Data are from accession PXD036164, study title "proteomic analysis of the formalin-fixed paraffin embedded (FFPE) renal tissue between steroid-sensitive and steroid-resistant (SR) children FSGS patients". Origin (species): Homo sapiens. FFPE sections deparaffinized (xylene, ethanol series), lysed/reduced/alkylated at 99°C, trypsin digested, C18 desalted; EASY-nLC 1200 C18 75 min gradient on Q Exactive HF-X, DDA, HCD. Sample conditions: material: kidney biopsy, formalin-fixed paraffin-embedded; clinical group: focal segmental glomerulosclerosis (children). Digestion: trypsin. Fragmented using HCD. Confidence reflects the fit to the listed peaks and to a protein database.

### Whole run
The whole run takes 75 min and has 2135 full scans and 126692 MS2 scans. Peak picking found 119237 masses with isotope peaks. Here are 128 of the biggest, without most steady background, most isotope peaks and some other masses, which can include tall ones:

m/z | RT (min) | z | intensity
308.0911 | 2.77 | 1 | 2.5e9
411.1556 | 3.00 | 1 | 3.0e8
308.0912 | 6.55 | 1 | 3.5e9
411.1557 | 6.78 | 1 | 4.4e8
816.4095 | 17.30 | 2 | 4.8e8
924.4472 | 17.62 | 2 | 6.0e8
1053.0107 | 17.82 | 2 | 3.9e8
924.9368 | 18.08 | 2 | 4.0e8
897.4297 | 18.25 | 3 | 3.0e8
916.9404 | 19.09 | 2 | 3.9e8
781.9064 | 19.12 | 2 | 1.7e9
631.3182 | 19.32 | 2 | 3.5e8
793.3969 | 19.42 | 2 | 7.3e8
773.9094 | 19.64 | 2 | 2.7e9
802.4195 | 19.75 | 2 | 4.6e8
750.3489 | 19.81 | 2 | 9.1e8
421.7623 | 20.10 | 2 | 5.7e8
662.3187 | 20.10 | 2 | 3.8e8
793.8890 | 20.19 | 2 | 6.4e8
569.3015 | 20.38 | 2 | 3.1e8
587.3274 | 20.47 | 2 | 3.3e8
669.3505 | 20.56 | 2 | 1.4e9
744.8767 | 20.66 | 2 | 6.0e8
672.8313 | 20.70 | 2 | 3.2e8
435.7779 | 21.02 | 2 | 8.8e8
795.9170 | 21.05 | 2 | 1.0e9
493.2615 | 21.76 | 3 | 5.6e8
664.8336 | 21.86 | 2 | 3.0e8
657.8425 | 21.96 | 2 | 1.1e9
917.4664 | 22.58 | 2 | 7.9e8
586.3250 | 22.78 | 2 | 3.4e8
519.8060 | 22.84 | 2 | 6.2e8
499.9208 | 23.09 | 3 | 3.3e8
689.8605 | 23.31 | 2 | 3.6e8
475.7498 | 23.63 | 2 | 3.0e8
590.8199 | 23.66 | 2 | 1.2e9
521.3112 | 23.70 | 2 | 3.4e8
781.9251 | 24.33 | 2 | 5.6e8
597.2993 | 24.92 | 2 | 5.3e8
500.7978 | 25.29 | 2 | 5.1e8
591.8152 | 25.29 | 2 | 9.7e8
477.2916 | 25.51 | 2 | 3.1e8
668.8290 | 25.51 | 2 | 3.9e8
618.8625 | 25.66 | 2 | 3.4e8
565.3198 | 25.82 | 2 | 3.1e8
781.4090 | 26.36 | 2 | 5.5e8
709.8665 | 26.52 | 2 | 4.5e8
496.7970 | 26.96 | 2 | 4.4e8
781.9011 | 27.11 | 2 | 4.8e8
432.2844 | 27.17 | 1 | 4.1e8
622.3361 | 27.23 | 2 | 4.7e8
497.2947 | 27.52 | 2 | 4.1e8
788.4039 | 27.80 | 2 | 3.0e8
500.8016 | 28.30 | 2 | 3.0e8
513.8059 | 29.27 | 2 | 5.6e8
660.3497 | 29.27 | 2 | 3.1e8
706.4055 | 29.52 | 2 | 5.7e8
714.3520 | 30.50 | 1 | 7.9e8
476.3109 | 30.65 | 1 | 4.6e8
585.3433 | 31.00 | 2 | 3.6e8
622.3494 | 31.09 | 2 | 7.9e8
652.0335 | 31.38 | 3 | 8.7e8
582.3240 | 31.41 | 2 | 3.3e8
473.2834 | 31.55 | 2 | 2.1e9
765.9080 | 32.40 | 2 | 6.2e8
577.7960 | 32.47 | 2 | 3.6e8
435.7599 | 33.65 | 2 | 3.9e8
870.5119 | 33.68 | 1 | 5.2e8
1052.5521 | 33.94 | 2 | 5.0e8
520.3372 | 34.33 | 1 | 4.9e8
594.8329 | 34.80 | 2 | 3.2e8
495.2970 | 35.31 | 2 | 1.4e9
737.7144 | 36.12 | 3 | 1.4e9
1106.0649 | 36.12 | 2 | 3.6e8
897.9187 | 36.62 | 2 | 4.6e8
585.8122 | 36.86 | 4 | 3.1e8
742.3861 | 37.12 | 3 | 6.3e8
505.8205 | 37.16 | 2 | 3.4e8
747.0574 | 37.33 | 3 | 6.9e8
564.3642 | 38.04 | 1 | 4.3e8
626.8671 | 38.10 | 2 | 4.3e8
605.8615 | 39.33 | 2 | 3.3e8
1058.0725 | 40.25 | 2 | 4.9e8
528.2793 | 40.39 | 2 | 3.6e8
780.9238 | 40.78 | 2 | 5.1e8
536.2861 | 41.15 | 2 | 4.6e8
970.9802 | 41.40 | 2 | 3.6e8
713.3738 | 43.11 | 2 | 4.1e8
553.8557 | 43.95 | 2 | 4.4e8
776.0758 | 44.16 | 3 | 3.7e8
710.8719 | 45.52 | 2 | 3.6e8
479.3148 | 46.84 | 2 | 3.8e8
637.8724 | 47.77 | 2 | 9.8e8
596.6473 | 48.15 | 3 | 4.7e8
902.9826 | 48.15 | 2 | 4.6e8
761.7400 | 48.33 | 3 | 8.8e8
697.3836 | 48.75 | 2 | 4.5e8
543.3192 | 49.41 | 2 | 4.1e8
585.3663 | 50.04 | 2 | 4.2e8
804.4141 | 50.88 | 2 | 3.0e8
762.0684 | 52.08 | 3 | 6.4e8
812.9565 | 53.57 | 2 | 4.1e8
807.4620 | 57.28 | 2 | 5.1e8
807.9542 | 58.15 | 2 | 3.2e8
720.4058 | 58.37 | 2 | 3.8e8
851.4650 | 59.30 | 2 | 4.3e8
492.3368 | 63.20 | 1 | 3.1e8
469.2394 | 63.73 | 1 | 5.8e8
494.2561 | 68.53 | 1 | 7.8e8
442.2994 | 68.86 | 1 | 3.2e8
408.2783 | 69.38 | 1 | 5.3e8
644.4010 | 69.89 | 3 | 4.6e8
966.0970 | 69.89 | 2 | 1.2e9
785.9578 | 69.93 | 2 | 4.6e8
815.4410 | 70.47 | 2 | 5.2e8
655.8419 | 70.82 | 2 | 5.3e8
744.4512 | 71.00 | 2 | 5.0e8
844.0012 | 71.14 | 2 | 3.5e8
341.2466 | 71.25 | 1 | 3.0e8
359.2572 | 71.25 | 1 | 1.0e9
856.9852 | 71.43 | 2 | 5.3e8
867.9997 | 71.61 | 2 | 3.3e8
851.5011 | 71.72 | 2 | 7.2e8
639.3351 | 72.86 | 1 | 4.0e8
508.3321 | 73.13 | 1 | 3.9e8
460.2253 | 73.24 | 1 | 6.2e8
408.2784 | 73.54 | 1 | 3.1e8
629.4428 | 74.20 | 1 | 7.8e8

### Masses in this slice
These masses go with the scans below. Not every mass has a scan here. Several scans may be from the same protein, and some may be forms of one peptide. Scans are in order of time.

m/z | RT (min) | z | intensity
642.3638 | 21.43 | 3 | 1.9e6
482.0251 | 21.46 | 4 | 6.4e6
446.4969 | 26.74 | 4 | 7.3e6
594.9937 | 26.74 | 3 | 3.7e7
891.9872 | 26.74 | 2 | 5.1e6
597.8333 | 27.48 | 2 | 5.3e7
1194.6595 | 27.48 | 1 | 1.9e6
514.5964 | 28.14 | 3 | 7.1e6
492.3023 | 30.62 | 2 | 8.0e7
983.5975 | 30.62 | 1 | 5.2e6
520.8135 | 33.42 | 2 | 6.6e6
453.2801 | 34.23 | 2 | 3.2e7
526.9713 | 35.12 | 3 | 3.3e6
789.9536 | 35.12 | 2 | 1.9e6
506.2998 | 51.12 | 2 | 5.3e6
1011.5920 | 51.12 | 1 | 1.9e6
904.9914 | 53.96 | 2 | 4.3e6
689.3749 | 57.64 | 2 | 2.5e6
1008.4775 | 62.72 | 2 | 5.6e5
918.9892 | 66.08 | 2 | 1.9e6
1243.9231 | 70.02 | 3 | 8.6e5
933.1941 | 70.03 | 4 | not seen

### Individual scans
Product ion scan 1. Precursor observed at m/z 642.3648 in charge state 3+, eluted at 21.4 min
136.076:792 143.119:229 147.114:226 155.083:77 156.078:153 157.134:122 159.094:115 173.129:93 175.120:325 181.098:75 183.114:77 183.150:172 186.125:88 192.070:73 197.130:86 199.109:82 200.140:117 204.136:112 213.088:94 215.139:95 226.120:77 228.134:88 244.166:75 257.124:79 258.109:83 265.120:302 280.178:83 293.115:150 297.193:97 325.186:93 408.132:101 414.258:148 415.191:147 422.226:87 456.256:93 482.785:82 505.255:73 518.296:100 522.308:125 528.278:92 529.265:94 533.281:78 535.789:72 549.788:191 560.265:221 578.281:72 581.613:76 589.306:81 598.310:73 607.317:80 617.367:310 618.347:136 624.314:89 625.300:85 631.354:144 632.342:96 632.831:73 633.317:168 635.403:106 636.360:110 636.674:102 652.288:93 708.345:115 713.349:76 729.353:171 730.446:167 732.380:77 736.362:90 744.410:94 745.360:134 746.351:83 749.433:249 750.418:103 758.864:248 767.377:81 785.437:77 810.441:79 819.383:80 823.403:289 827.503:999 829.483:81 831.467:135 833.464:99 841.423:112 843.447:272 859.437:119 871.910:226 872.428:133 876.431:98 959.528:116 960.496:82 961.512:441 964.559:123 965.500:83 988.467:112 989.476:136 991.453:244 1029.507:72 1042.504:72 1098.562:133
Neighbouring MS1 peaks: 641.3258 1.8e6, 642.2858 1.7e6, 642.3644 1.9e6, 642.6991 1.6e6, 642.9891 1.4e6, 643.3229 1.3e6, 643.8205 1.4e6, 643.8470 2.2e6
Fragment assignments:
| m/z | ion |
|---|---|
| 175.120 | y1+ |
| 186.125 | y3-H2O++ |
| 280.178 | b2+ |
| 325.186 | int INP |
| 414.258 | y7++ |
| 482.785 | y8++ |
| 518.296 | y4+ |
| 522.308 | b4+ |
| 549.788 | b9++ |
| 589.306 | b10-H2O++ |
| 598.310 | b10++ |
| 617.367 | y5+ |
| 636.360 | precursor-H2O+++ |
| 730.446 | y6+ |
| 749.433 | b6+ |
| 810.441 | b14-H2O++ |
| 827.503 | y7+ |
| 961.512 | b8+ |
| 964.559 | y8+ |
| 1098.562 | b9+ |
Candidate: K(+14.02)HLEINPDHPIVETLR [very likely, 90%]

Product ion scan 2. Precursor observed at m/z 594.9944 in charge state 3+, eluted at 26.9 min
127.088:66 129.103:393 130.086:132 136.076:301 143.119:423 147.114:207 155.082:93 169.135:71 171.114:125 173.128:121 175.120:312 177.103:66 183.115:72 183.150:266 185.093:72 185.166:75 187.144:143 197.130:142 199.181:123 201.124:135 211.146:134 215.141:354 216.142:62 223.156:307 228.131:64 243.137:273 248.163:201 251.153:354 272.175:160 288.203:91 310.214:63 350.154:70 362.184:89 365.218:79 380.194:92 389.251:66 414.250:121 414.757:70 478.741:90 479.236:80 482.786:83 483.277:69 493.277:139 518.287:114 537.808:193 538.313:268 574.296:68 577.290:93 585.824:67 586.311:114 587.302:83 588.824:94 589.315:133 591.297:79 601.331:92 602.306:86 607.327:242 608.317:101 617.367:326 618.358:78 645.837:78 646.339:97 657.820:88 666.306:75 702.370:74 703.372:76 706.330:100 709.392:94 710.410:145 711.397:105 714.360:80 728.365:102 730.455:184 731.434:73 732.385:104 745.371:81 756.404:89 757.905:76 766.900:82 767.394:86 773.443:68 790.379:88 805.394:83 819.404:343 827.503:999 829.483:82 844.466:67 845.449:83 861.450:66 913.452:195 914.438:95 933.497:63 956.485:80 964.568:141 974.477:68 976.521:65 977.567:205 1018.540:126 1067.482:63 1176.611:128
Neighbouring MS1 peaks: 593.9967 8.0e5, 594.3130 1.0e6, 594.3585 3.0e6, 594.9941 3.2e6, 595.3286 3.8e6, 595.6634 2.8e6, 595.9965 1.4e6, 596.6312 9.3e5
Against scan 1, this peptide measures about 142.11 Da lighter. Recurring here: that scan's y1+, y4+, y5+, y6+, y7+, y7++, y8+ and y8++. Moved by the same mass, divided by the ion's charge: scan 1's b4+ to 380.194 (b3+ here), b6+ to 607.327 (b5+ here), b8+ to 819.404 (b7+ here), b9++ to 478.741 (b8++ here).
Fragment assignments:
| m/z | ion |
|---|---|
| 175.120 | y1+ |
| 223.156 | a2+ |
| 251.153 | b2+ |
| 288.203 | y2+ |
| 310.214 | int PIV |
| 362.184 | b3-H2O+ |
| 380.194 | b3+ |
| 389.251 | y3+ |
| 414.250 | y7++ |
| 478.741 | b8++ |
| 482.786 | y8++ |
| 493.277 | b4+ |
| 518.287 | y4+ |
| 588.824 | y10++ |
| 589.315 | precursor-NH3+++ |
| 607.327 | b5+ |
| 617.367 | y5+ |
| 645.837 | y11++ |
| 646.339 | y11++ isotope |
| 730.455 | y6+ |
| 757.905 | y13-H2O++ |
| 766.900 | y13++ |
| 819.404 | b7+ |
| 827.503 | y7+ |
| 964.568 | y8+ |
Candidate: HLEINPDHPIVETLR [near certain, 99%]

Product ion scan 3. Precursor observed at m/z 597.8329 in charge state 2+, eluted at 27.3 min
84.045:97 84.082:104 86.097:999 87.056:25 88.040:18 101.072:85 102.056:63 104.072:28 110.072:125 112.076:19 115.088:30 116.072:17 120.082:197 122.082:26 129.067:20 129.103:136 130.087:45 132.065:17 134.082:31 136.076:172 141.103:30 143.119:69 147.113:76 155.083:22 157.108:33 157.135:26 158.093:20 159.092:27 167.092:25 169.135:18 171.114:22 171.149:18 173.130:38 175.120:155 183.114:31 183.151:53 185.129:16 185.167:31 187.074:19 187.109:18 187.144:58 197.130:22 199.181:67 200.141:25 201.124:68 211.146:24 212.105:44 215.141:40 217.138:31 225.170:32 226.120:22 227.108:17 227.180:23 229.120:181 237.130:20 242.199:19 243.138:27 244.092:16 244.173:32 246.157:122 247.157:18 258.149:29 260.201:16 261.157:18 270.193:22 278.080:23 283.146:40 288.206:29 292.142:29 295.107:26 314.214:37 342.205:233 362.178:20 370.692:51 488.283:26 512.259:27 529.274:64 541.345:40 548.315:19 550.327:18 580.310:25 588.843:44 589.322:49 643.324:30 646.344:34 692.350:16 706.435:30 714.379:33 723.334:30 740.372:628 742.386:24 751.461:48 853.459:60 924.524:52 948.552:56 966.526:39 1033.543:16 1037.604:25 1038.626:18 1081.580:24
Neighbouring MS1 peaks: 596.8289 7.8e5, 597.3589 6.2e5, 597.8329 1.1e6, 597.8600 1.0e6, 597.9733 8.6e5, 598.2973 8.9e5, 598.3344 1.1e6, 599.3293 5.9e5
Fragment assignments:
| m/z | ion |
|---|---|
| 84.045 | Imm-E-H2O |
| 86.097 | Imm-L/I |
| 87.056 | Imm-N |
| 88.040 | Imm-D |
| 101.072 | Imm-Q |
| 102.056 | Imm-E |
| 157.108 | y1-H2O+ |
| 158.093 | y1-NH3+ |
| 175.120 | y1+ |
| 183.151 | int IP-CO |
| 201.124 | a2+ |
| 211.146 | int IP |
| 212.105 | int PN |
| 226.120 | int PQ |
| 229.120 | b2+ |
| 314.214 | a3+ |
| 342.205 | b3+ |
| 362.178 | y6-NH3++ |
| 370.692 | y6++ |
| 512.259 | y4-NH3+ |
| 529.274 | y4+ |
| 589.322 | precursor-NH3++ |
| 643.324 | y5+ |
| 723.334 | y6-NH3+ |
| 740.372 | y6+ |
| 853.459 | y7+ |
| 966.526 | y8+ |
| 1081.580 | y9+ |
Candidate: IDIIPNPQER [near certain, 99%]
Probably mixed in: RIPIPELEAR/2 at m/z 597.36, with y2+ 246.157, b2+ 270.193, y4+ 488.283, y6+ 714.379, y8+ 924.524, b8+ 948.552, y9+ 1037.604

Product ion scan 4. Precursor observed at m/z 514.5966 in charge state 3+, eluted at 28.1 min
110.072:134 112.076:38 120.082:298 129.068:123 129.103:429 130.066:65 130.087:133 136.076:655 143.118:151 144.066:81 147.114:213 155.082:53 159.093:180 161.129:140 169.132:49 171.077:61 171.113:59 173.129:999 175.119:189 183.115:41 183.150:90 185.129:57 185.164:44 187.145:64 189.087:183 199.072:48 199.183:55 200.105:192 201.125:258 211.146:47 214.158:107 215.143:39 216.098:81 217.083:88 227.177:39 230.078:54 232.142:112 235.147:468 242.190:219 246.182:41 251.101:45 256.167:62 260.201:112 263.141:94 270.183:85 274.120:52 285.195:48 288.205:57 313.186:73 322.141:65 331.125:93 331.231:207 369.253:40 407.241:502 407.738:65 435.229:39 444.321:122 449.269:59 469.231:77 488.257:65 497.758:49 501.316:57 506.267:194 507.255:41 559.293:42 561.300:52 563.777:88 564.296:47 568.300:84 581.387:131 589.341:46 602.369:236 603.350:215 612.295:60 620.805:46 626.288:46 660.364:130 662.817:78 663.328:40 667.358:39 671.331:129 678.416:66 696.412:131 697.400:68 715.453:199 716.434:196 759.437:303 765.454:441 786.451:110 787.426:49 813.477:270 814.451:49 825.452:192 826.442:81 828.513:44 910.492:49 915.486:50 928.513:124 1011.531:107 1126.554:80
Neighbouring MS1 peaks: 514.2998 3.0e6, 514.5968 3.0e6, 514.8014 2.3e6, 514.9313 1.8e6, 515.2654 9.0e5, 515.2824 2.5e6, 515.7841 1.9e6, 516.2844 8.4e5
Fragment assignments: none
Candidate: no reliable match

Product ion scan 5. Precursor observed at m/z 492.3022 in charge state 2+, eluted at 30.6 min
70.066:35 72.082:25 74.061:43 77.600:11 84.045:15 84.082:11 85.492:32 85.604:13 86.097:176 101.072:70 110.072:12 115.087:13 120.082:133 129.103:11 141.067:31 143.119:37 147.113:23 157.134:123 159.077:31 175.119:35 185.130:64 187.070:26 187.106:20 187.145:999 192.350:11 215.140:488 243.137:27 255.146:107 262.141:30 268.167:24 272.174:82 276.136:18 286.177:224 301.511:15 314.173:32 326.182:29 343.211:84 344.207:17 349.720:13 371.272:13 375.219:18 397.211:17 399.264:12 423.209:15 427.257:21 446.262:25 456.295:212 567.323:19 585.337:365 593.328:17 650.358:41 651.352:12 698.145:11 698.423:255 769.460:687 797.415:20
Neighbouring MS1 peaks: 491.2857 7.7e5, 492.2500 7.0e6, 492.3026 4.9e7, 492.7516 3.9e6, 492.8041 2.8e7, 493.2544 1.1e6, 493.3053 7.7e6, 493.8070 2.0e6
Fragment assignments:
| m/z | ion |
|---|---|
| 70.066 | Imm-P |
| 74.061 | a1+ |
| 84.045 | Imm-E-H2O |
| 86.097 | Imm-L/I |
| 157.134 | int LA-CO |
| 175.119 | y1+ |
| 185.130 | int LA |
| 187.145 | a2+ |
| 215.140 | b2+ |
| 243.137 | int IE |
| 255.146 | y2-NH3+ |
| 268.167 | b3-H2O+ |
| 272.174 | y2+ |
| 286.177 | b3+ |
| 314.173 | int AIE |
| 326.182 | y3-NH3+ |
| 343.211 | y3+ |
| 399.264 | b4+ |
| 427.257 | int LAIE |
| 456.295 | y4+ |
| 567.323 | y5-H2O+ |
| 585.337 | y5+ |
| 698.423 | y6+ |
| 769.460 | y7+ |
Candidate: TLAIELAPR [near certain, 99%]

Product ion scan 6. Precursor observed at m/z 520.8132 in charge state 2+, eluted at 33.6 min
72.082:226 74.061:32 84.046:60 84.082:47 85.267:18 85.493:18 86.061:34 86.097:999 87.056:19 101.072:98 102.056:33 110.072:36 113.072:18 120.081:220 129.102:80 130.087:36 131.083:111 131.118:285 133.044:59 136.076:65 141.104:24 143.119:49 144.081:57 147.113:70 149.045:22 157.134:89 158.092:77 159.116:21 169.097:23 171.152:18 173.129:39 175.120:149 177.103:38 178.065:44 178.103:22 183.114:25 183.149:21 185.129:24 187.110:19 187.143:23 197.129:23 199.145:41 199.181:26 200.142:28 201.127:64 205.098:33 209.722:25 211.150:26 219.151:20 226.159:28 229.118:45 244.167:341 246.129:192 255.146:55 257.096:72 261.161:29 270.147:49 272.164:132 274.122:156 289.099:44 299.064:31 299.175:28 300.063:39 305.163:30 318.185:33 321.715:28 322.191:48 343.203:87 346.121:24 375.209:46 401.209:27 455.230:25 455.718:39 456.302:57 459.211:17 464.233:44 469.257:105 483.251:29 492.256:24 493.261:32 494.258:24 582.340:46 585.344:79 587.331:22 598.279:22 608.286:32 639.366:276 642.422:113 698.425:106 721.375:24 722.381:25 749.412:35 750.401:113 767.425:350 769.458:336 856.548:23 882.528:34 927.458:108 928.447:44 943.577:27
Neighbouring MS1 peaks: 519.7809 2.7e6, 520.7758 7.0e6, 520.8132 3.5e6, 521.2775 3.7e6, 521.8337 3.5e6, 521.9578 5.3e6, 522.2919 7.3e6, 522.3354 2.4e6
Fragment assignments:
| m/z | ion |
|---|---|
| 74.061 | Imm-T |
| 84.046 | Imm-E-H2O |
| 86.097 | Imm-L/I |
| 102.056 | Imm-E |
| 131.083 | a1+ |
| 158.092 | y1-NH3+ |
| 175.120 | y1+ |
| 244.167 | a2+ |
| 255.146 | y2-NH3+ |
| 272.164 | b2+ |
| 343.203 | b3+ |
| 456.302 | y4+ |
| 585.344 | y5+ |
| 698.425 | y6+ |
| 769.458 | b7+ |
Candidate: (+57.02)-TLAIELAPR [toss-up, 40%]

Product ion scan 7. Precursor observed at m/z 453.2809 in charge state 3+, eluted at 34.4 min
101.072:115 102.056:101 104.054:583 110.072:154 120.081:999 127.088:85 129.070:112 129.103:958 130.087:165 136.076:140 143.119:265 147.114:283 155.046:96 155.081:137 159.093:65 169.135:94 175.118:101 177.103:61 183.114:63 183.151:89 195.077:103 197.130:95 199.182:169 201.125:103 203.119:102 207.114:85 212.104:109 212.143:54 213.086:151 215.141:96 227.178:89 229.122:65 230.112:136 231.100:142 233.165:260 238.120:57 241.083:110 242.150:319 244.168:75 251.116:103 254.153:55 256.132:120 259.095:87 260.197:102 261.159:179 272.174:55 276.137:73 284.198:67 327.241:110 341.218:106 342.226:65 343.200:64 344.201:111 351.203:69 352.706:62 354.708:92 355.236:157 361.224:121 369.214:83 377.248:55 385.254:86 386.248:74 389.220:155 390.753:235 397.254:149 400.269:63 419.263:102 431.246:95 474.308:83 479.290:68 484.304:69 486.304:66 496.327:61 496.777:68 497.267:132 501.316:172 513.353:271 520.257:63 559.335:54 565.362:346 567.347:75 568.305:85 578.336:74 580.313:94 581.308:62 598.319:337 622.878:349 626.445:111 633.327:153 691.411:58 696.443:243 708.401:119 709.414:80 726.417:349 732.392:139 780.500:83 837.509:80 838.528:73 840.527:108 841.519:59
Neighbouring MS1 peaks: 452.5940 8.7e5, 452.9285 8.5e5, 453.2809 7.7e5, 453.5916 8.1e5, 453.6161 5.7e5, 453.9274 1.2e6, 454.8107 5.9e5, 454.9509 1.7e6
Fragment assignments:
| m/z | ion |
|---|---|
| 120.081 | Imm-F |
| 129.103 | y1-H2O+ |
| 130.087 | y1-NH3+ |
| 147.114 | y1+ |
| 201.125 | a2+ |
| 229.122 | b2+ |
| 244.168 | y2+ |
| 400.269 | y3+ |
| 496.327 | y4-NH3+ |
| 513.353 | y4+ |
| 565.362 | y9++ |
| 622.878 | y10++ |
| 626.445 | y5+ |
| 633.327 | b5+ |
| 732.392 | b6+ |
| 840.527 | y7+ |
Candidate: LDFK(+14.02)DVLLRPK [very likely, 85%]

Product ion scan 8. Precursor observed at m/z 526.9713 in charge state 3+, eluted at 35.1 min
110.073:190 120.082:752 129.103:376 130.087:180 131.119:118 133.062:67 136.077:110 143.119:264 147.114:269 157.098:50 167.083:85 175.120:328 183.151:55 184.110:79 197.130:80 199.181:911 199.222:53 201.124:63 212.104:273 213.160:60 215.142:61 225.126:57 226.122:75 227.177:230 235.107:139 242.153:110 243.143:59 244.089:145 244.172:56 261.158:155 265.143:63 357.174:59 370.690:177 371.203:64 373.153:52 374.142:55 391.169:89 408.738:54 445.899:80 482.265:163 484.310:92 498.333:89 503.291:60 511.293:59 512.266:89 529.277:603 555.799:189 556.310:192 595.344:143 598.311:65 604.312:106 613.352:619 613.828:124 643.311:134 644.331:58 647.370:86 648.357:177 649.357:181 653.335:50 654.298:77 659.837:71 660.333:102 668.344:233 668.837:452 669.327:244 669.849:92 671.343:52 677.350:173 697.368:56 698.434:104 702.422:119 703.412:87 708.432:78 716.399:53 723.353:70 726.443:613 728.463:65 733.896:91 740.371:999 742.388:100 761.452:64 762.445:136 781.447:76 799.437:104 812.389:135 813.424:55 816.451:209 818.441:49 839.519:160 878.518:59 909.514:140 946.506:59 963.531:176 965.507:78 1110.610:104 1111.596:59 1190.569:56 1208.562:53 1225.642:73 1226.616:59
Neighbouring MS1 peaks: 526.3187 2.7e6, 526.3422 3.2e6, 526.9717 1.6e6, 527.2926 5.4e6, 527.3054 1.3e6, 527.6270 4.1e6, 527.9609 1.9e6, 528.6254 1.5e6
Against scan 3, this peptide measures about 384.24 Da heavier. The peaks in common include that scan's y1+, y4+, y5+, y6+ and y6++. Moved by the same mass: scan 3's b2+ to 613.352 (b5+ here), b3+ to 726.443 (b6+ here).
Fragment assignments:
| m/z | ion |
|---|---|
| 175.120 | y1+ |
| 215.142 | a2+ |
| 225.126 | b2-H2O+ |
| 265.143 | y4++ |
| 370.690 | y6++ |
| 498.333 | b4+ |
| 529.277 | y4+ |
| 595.344 | b5-H2O+ |
| 613.352 | b5+ |
| 643.311 | y5+ |
| 708.432 | b6-H2O+ |
| 723.353 | y6-NH3+ |
| 726.443 | b6+ |
| 740.371 | y6+ |
| 839.519 | b7+ |
Candidate: ELK(+14.02)IDIIPNPQER [likely, 70%] or ELKID(+14.02)IIPNPQER [long shot, 10%] or E(+14.02)LKIDIIPNPQER [long shot, 5%]

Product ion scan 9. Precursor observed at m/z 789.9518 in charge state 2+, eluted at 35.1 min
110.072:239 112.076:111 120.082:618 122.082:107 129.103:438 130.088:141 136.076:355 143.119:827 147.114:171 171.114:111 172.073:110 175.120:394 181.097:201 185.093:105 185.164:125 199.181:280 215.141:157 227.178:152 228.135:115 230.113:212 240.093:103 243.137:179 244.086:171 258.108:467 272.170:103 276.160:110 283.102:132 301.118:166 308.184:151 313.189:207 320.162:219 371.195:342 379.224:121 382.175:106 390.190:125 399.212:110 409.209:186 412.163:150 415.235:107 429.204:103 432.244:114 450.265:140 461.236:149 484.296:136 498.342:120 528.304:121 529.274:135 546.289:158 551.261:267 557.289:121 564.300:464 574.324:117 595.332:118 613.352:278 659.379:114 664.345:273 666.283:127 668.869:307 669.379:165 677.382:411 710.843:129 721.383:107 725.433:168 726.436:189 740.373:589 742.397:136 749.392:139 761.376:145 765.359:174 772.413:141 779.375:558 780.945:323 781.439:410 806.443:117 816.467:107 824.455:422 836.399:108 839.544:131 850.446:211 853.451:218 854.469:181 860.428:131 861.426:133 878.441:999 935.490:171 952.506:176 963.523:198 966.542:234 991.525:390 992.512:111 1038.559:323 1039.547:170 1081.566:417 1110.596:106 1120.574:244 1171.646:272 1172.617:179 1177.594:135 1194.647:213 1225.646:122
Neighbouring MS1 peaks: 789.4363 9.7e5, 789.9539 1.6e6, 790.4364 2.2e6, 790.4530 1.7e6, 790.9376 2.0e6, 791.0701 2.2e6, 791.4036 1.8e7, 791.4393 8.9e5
Relative to scan 3, this peptide measures about 384.24 Da heavier. The peaks in common include that scan's y1+, y4+, y6+, y7+, y8+ and y9+. Moved by the same mass: scan 3's b2+ to 613.352 (b5+ here), b3+ to 726.436 (b6+ here).
Fragment assignments:
| m/z | ion |
|---|---|
| 175.120 | y1+ |
| 215.141 | a2+ |
| 243.137 | b2+ |
| 529.274 | y4+ |
| 613.352 | b5+ |
| 725.433 | y12++ |
| 726.436 | b6+ |
| 740.373 | y6+ |
| 780.945 | precursor-H2O++ |
| 781.439 | precursor-NH3++ |
| 853.451 | y7+ |
| 966.542 | y8+ |
| 1081.566 | y9+ |
| 1194.647 | y10+ |
Candidate: ELK(+14.02)IDIIPNPQER [very likely, 90%]

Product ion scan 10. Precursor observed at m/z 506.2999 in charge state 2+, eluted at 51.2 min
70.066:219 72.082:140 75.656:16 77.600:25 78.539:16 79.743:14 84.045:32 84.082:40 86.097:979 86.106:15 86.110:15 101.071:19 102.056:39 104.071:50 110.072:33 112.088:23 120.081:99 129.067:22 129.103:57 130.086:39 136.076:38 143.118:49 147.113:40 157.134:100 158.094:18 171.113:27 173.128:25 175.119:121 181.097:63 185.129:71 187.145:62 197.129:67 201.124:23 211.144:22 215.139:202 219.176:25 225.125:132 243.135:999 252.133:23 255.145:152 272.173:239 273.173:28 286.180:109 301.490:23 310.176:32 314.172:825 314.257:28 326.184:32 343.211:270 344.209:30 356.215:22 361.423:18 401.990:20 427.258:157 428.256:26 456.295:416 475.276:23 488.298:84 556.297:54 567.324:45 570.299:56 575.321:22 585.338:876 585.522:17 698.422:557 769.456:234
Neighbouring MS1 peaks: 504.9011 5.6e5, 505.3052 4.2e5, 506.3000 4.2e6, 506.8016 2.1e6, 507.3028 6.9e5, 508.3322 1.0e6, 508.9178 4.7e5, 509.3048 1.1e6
Against scan 5, this peptide measures about 28.00 Da heavier. Shared peaks include scan 5's y1+, y2+, y3+, y4+, y5+, y6+ and y7+. Shifted by that mass: scan 5's b2+ to 243.135, b3+ to 314.172, b4+ to 427.258.
Fragment assignments:
| m/z | ion |
|---|---|
| 70.066 | Imm-P |
| 84.045 | Imm-E-H2O |
| 86.097 | Imm-L/I |
| 102.056 | a1+ |
| 112.088 | Imm-R-NH3 |
| 157.134 | int LA-CO |
| 158.094 | y1-NH3+ |
| 175.119 | y1+ |
| 185.129 | int LA |
| 215.139 | a2+ |
| 225.125 | b2-H2O+ |
| 243.135 | b2+ |
| 255.145 | y2-NH3+ |
| 272.173 | y2+ |
| 286.180 | a3+ |
| 314.172 | b3+ |
| 326.184 | y3-NH3+ |
| 343.211 | y3+ |
| 427.258 | b4+ |
| 456.295 | y4+ |
| 556.297 | b5+ |
| 567.324 | y5-H2O+ |
| 585.338 | y5+ |
| 698.422 | y6+ |
| 769.456 | y7+ |
Candidate: (+27.99)-TLAIELAPR [very likely, 90%]

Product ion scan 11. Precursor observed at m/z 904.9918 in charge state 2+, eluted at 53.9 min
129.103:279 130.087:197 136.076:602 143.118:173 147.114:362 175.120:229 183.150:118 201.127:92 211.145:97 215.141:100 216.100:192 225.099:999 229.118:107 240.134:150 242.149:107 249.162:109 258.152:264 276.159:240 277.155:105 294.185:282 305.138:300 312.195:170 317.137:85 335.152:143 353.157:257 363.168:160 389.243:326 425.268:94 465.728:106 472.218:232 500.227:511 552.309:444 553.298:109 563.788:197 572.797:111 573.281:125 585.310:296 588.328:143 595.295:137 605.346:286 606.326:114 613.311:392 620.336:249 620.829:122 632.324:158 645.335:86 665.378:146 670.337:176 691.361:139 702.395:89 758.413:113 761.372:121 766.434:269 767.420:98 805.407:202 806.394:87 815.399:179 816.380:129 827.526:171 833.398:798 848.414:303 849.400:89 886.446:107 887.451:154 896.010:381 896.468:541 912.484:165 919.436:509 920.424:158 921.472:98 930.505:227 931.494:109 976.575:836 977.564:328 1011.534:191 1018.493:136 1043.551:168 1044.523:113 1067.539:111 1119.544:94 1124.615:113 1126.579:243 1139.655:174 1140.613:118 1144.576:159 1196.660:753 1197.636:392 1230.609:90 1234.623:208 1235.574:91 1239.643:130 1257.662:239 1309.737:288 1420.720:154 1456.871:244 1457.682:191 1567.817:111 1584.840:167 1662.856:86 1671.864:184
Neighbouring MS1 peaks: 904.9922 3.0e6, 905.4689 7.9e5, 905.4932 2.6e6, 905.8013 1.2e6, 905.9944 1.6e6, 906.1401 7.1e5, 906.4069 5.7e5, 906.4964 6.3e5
Fragment assignments:
| m/z | ion |
|---|---|
| 129.103 | y1-H2O+ |
| 130.087 | y1-NH3+ |
| 136.076 | Imm-Y |
| 147.114 | y1+ |
| 183.150 | int PI-CO |
| 211.145 | int PI |
| 215.141 | int IT |
| 216.100 | int SQ |
| 225.099 | b2+ |
| 249.162 | int LY-CO |
| 276.159 | y2+ |
| 277.155 | int LY |
| 312.195 | int PIT |
| 335.152 | b3-H2O+ |
| 353.157 | b3+ |
| 363.168 | int SQF |
| 389.243 | y3+ |
| 465.728 | b8++ |
| 500.227 | b4+ |
| 552.309 | y4+ |
| 563.788 | b10-H2O++ |
| 572.797 | b10++ |
| 595.295 | b5-H2O+ |
| 613.311 | b5+ |
| 620.336 | b11-H2O++ |
| 620.829 | b11-NH3++ |
| 665.378 | y5+ |
| 670.337 | b6+ |
| 758.413 | b13-H2O++ |
| 766.434 | y6+ |
| 767.420 | b13++ |
| 805.407 | a7+ |
| 815.399 | b7-H2O+ |
| 816.380 | b7-NH3+ |
| 833.398 | b7+ |
| 896.468 | precursor-NH3++ |
| 976.575 | y8+ |
| 1043.551 | b9+ |
| 1126.579 | b10-H2O+ |
| 1139.655 | y9+ |
| 1144.576 | b10+ |
| 1196.660 | y10+ |
| 1239.643 | b11-H2O+ |
| 1257.662 | b11+ |
| 1309.737 | y11+ |
| 1420.720 | b12+ |
| 1567.817 | y13-NH3+ |
| 1584.840 | y13+ |
| 1662.856 | b14+ |
Candidate: HSQFIGYPITLYLEK [likely, 75%] or HSQFLGYPITLYLEK [long shot, 25%]

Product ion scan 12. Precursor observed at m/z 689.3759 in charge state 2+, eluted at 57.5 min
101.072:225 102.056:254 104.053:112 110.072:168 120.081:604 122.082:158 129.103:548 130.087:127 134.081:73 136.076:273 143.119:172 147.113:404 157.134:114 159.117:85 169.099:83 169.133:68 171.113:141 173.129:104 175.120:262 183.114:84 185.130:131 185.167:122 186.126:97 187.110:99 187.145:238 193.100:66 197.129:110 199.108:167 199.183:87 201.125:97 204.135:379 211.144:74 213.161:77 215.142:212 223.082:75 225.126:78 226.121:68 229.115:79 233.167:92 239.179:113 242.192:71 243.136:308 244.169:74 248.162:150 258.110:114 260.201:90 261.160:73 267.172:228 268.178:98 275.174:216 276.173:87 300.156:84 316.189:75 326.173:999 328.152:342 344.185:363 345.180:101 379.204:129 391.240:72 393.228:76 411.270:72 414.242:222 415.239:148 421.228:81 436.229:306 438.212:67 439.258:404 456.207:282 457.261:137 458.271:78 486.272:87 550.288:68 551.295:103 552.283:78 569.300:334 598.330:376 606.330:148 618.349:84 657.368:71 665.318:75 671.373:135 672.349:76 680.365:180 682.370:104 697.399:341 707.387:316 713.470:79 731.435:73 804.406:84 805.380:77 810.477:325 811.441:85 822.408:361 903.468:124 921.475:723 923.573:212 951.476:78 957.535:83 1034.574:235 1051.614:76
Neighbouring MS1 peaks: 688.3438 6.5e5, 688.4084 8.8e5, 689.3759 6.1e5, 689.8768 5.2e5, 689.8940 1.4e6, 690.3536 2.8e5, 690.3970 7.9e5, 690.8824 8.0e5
Fragment assignments:
| m/z | ion |
|---|---|
| 102.056 | a1+ |
| 104.053 | Imm-M |
| 129.103 | y1-H2O+ |
| 130.087 | y1-NH3+ |
| 147.113 | y1+ |
| 215.142 | a2+ |
| 225.126 | b2-H2O+ |
| 243.136 | b2+ |
| 248.162 | y2+ |
| 316.189 | a3+ |
| 326.173 | b3-H2O+ |
| 344.185 | b3+ |
| 345.180 | y7-H2O++ |
| 379.204 | y3+ |
| 436.229 | y4+ |
| 439.258 | b4-H2O+ |
| 457.261 | b4+ |
| 606.330 | y6+ |
| 671.373 | b6+ |
| 680.365 | precursor-H2O++ |
| 707.387 | y7+ |
| 804.406 | y8-H2O+ |
| 805.380 | y8-NH3+ |
| 811.441 | b8-H2O+ |
| 822.408 | y8+ |
| 903.468 | y9-H2O+ |
| 921.475 | y9+ |
| 1034.574 | y10+ |
Candidate: (+27.99)-TLTIVDTGIGMTK [very likely, 90%]

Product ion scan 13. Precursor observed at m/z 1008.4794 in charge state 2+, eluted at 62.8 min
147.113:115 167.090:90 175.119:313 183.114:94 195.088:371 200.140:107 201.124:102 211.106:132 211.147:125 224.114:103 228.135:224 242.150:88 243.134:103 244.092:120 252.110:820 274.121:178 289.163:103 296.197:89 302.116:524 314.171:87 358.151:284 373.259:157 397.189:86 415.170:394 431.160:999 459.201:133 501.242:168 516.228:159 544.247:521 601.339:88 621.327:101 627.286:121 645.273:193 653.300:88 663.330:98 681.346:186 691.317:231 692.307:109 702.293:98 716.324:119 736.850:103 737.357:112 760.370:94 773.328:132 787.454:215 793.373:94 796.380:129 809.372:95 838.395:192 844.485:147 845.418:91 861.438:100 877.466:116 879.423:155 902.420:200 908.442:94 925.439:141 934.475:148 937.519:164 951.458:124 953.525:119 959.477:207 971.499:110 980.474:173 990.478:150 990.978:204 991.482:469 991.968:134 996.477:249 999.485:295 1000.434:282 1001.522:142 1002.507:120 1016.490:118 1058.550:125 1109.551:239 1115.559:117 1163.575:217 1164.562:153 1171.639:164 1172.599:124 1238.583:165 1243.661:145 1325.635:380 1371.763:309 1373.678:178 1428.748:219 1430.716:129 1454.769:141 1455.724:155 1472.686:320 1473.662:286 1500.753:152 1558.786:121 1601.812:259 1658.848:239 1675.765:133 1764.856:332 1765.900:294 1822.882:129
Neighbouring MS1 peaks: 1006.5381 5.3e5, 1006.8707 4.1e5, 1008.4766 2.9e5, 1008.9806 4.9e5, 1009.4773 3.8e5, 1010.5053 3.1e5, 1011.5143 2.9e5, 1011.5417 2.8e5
Fragment assignments:
| m/z | ion |
|---|---|
| 147.113 | y1+ |
| 274.121 | a2+ |
| 302.116 | b2+ |
| 314.171 | int ELA |
| 431.160 | b3+ |
| 544.247 | b4+ |
| 681.346 | y5+ |
| 691.317 | b5+ |
| 736.850 | y12++ |
| 737.357 | y12++ isotope |
| 796.380 | y6+ |
| 925.439 | y7+ |
| 996.477 | y8+ |
| 1109.551 | y9+ |
| 1238.583 | y10+ |
| 1325.635 | y11+ |
| 1472.686 | y12+ |
Candidate: (+27.99)-C(+57.02)LELFSELAEDKENYK [very likely, 90%]

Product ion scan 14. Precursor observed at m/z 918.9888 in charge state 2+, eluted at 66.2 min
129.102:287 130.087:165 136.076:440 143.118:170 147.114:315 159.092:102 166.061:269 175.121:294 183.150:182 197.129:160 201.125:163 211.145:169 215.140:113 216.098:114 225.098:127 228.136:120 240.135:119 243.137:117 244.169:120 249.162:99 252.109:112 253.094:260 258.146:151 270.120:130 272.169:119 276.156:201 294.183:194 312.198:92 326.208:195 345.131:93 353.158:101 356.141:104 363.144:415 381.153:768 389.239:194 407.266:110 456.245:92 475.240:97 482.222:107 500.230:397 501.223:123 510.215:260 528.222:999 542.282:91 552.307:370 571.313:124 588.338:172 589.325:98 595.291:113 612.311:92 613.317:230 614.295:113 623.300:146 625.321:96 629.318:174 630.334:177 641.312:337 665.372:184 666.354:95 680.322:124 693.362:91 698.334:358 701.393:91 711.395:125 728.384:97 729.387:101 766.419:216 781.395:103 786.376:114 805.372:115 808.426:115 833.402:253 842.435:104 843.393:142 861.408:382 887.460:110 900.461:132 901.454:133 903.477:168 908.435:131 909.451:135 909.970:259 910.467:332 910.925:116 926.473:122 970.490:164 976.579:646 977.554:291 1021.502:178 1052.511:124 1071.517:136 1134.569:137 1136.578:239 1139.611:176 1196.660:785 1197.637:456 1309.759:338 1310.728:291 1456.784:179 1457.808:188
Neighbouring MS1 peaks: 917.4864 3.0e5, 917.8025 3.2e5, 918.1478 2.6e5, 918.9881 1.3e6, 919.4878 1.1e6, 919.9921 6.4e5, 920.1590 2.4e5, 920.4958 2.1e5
Fragment assignments:
| m/z | ion |
|---|---|
| 129.102 | y1-H2O+ |
| 130.087 | y1-NH3+ |
| 136.076 | Imm-Y |
| 147.114 | y1+ |
| 166.061 | b1+ |
| 183.150 | int PI-CO |
| 197.129 | int IT-H2O |
| 211.145 | int PI |
| 215.140 | int IT |
| 216.098 | int SQ |
| 225.098 | a2+ |
| 253.094 | b2+ |
| 258.146 | y2-H2O+ |
| 276.156 | y2+ |
| 353.158 | a3+ |
| 363.144 | b3-H2O+ |
| 381.153 | b3+ |
| 389.239 | y3+ |
| 500.230 | a4+ |
| 510.215 | b4-H2O+ |
| 528.222 | b4+ |
| 552.307 | y4+ |
| 588.338 | int PITLY |
| 623.300 | b5-H2O+ |
| 641.312 | b5+ |
| 680.322 | b6-H2O+ |
| 698.334 | b6+ |
| 766.419 | y6+ |
| 781.395 | b13++ |
| 843.393 | b7-H2O+ |
| 909.970 | precursor-H2O++ |
| 910.467 | precursor-NH3++ |
| 976.579 | y8+ |
| 1071.517 | b9+ |
| 1196.660 | y10+ |
| 1309.759 | y11+ |
| 1456.784 | y12+ |
Candidate: (+27.99)-HSQFIGYPITLYLEK [likely, 75%] or (+27.99)-HSQFLGYPITLYLEK [long shot, 15%]

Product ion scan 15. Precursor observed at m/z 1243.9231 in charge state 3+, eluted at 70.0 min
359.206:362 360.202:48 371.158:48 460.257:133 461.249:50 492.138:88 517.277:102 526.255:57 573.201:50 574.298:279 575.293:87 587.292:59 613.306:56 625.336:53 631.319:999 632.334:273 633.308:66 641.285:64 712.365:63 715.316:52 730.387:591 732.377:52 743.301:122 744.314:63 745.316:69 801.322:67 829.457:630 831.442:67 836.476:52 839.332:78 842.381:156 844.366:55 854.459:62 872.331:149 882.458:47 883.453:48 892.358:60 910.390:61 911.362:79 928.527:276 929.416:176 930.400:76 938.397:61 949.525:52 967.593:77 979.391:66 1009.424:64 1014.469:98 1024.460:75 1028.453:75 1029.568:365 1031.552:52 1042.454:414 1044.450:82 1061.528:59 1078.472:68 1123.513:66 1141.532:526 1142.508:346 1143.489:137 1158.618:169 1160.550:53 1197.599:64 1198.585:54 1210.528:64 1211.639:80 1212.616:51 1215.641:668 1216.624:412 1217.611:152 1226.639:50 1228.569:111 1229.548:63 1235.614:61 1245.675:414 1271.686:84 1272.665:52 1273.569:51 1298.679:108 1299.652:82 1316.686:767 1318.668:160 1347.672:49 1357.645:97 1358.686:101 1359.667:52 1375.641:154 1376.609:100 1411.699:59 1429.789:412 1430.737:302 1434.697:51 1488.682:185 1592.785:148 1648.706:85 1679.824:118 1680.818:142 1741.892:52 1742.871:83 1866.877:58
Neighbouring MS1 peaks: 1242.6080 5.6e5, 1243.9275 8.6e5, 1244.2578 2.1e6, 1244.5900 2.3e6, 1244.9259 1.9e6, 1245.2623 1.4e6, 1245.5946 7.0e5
Fragment assignments:
| m/z | ion |
|---|---|
| 359.206 | y3+ |
| 460.257 | y4+ |
| 517.277 | y5+ |
| 526.255 | b5+ |
| 573.201 | int PEDC(+57.02)A |
| 574.298 | y6+ |
| 613.306 | y7-H2O+ |
| 631.319 | y7+ |
| 641.285 | b6+ |
| 712.365 | y8-H2O+ |
| 730.387 | y8+ |
| 801.322 | b7+ |
| 829.457 | y9+ |
| 831.442 | y17-H2O++ |
| 911.362 | b9-H2O+ |
| 928.527 | y10+ |
| 1014.469 | a10+ |
| 1024.460 | b10-H2O+ |
| 1029.568 | y11+ |
| 1042.454 | b10+ |
| 1123.513 | b11-H2O+ |
| 1141.532 | b11+ |
| 1158.618 | y12+ |
| 1210.528 | b12-H2O+ |
| 1215.641 | y13+ |
| 1228.569 | b12+ |
| 1298.679 | y14-H2O+ |
| 1299.652 | y14-NH3+ |
| 1316.686 | y14+ |
| 1375.641 | b13+ |
| 1429.789 | y15+ |
Candidate: LGEPEDC(+57.02)AGIVSFLC(+57.02)SEDASYITGETVVVGGGTPSR [near certain, 99%]

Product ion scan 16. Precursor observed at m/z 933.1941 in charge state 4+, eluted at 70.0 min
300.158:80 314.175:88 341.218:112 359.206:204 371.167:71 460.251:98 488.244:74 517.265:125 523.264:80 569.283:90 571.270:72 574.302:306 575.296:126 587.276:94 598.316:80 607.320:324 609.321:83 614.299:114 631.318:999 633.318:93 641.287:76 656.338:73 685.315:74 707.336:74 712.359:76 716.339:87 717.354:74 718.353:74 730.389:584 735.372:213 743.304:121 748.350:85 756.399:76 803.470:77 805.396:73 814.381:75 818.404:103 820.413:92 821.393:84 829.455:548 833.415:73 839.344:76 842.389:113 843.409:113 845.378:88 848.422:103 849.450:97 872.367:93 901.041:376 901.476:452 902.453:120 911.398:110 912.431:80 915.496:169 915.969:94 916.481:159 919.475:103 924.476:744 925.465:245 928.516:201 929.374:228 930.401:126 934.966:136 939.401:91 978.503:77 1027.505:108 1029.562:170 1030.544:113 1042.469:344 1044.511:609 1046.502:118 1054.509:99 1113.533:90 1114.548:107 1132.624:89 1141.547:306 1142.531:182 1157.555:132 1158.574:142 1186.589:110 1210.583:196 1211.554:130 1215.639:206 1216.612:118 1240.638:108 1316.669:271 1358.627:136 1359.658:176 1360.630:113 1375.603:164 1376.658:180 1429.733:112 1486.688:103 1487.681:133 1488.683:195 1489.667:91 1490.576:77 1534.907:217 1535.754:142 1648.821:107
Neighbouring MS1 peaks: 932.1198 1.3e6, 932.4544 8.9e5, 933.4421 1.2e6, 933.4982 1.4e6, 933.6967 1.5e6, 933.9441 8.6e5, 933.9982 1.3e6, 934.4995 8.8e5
Same neutral mass as scan 15, in a different charge state and at about the same time. Recurring here: scan 15's y6+, y7+, y8+, y9+, y10+, y11+, y13+ and y14+.
Fragment assignments:
| m/z | ion |
|---|---|
| 300.158 | b3+ |
| 341.218 | int AGIV |
| 359.206 | y3+ |
| 460.251 | y4+ |
| 517.265 | y5+ |
| 574.302 | y6+ |
| 614.299 | y7-NH3+ |
| 631.318 | y7+ |
| 641.287 | b6+ |
| 730.389 | y8+ |
| 829.455 | y9+ |
| 924.476 | y19-H2O++ |
| 928.516 | y10+ |
| 929.374 | b9+ |
| 1029.562 | y11+ |
| 1042.469 | b10+ |
| 1215.639 | y13+ |
| 1316.669 | y14+ |
| 1375.603 | b13+ |
| 1488.683 | b14+ |
Candidate: LGEPEDC(+57.02)AGIVSFLC(+57.02)SEDASYITGETVVVGGGTPSR [very likely, 90%]

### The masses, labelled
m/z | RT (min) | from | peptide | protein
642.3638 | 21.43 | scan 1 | K(+14.02)HLEINPDHPIVETLR | HSP90AB1
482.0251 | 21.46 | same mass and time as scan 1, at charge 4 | K(+14.02)HLEINPDHPIVETLR | HSP90AB1
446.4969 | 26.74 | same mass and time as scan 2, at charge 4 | HLEINPDHPIVETLR | HSP90AB1
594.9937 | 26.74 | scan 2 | HLEINPDHPIVETLR | HSP90AB1
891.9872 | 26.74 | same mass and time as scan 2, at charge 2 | HLEINPDHPIVETLR | HSP90AB1
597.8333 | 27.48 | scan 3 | IDIIPNPQER | HSP90AB1 (or a close relative)
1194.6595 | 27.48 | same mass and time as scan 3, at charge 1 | IDIIPNPQER | HSP90AB1 (or a close relative)
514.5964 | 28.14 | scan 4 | not assigned | -
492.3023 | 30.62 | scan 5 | TLAIELAPR | DHRS4 (or a close relative)
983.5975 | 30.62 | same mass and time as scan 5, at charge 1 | TLAIELAPR | DHRS4 (or a close relative)
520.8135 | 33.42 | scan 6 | (+57.02)-TLAIELAPR (only a guess) | DHRS4 (or a close relative), if the peptide is right
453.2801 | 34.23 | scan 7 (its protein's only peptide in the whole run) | LDFK(+14.02)DVLLRPK | GMPR2 (or a close relative) (rests on one peptide)
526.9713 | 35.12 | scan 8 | ELK(+14.02)IDIIPNPQER (site uncertain) | HSP90AB1 (or a close relative)
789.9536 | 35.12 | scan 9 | ELK(+14.02)IDIIPNPQER | HSP90AB1 (or a close relative)
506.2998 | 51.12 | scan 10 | (+27.99)-TLAIELAPR | DHRS4 (or a close relative)
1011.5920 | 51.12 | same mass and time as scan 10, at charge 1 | (+27.99)-TLAIELAPR | DHRS4 (or a close relative)
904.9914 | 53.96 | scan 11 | HSQFIGYPITLYLEK (I or L uncertain) | HSP90AB1 (or a close relative)
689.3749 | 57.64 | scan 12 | (+27.99)-TLTIVDTGIGMTK | HSP90AB1 (or a close relative)
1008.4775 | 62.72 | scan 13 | (+27.99)-C(+57.02)LELFSELAEDKENYK | HSP90AB1
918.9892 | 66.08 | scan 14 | (+27.99)-HSQFIGYPITLYLEK (I or L uncertain) | HSP90AB1 (or a close relative)
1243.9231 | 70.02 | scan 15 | LGEPEDC(+57.02)AGIVSFLC(+57.02)SEDASYITGETVVVGGGTPSR | DHRS4
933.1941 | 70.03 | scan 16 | LGEPEDC(+57.02)AGIVSFLC(+57.02)SEDASYITGETVVVGGGTPSR | DHRS4

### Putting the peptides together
- Scans 1, 2, 3, 8, 9, 11, 12, 13 and 14: 7 peptides of Heat shock protein HSP 90-beta (HSP90AB1, P08238). These scans cover residues 70-95, 205-219, 412-427 and 624-639 of its 724 residues. 4 of the peptides could also come from a close relative.
- Scans 5, 10, 15 and 16: 2 peptides of Dehydrogenase/reductase SDR family member 4 (DHRS4, Q9BTZ2). These scans cover residues 195-203 and 242-277 of its 278 residues. 1 of the peptides could also come from a close relative. Scan 6 may belong here too.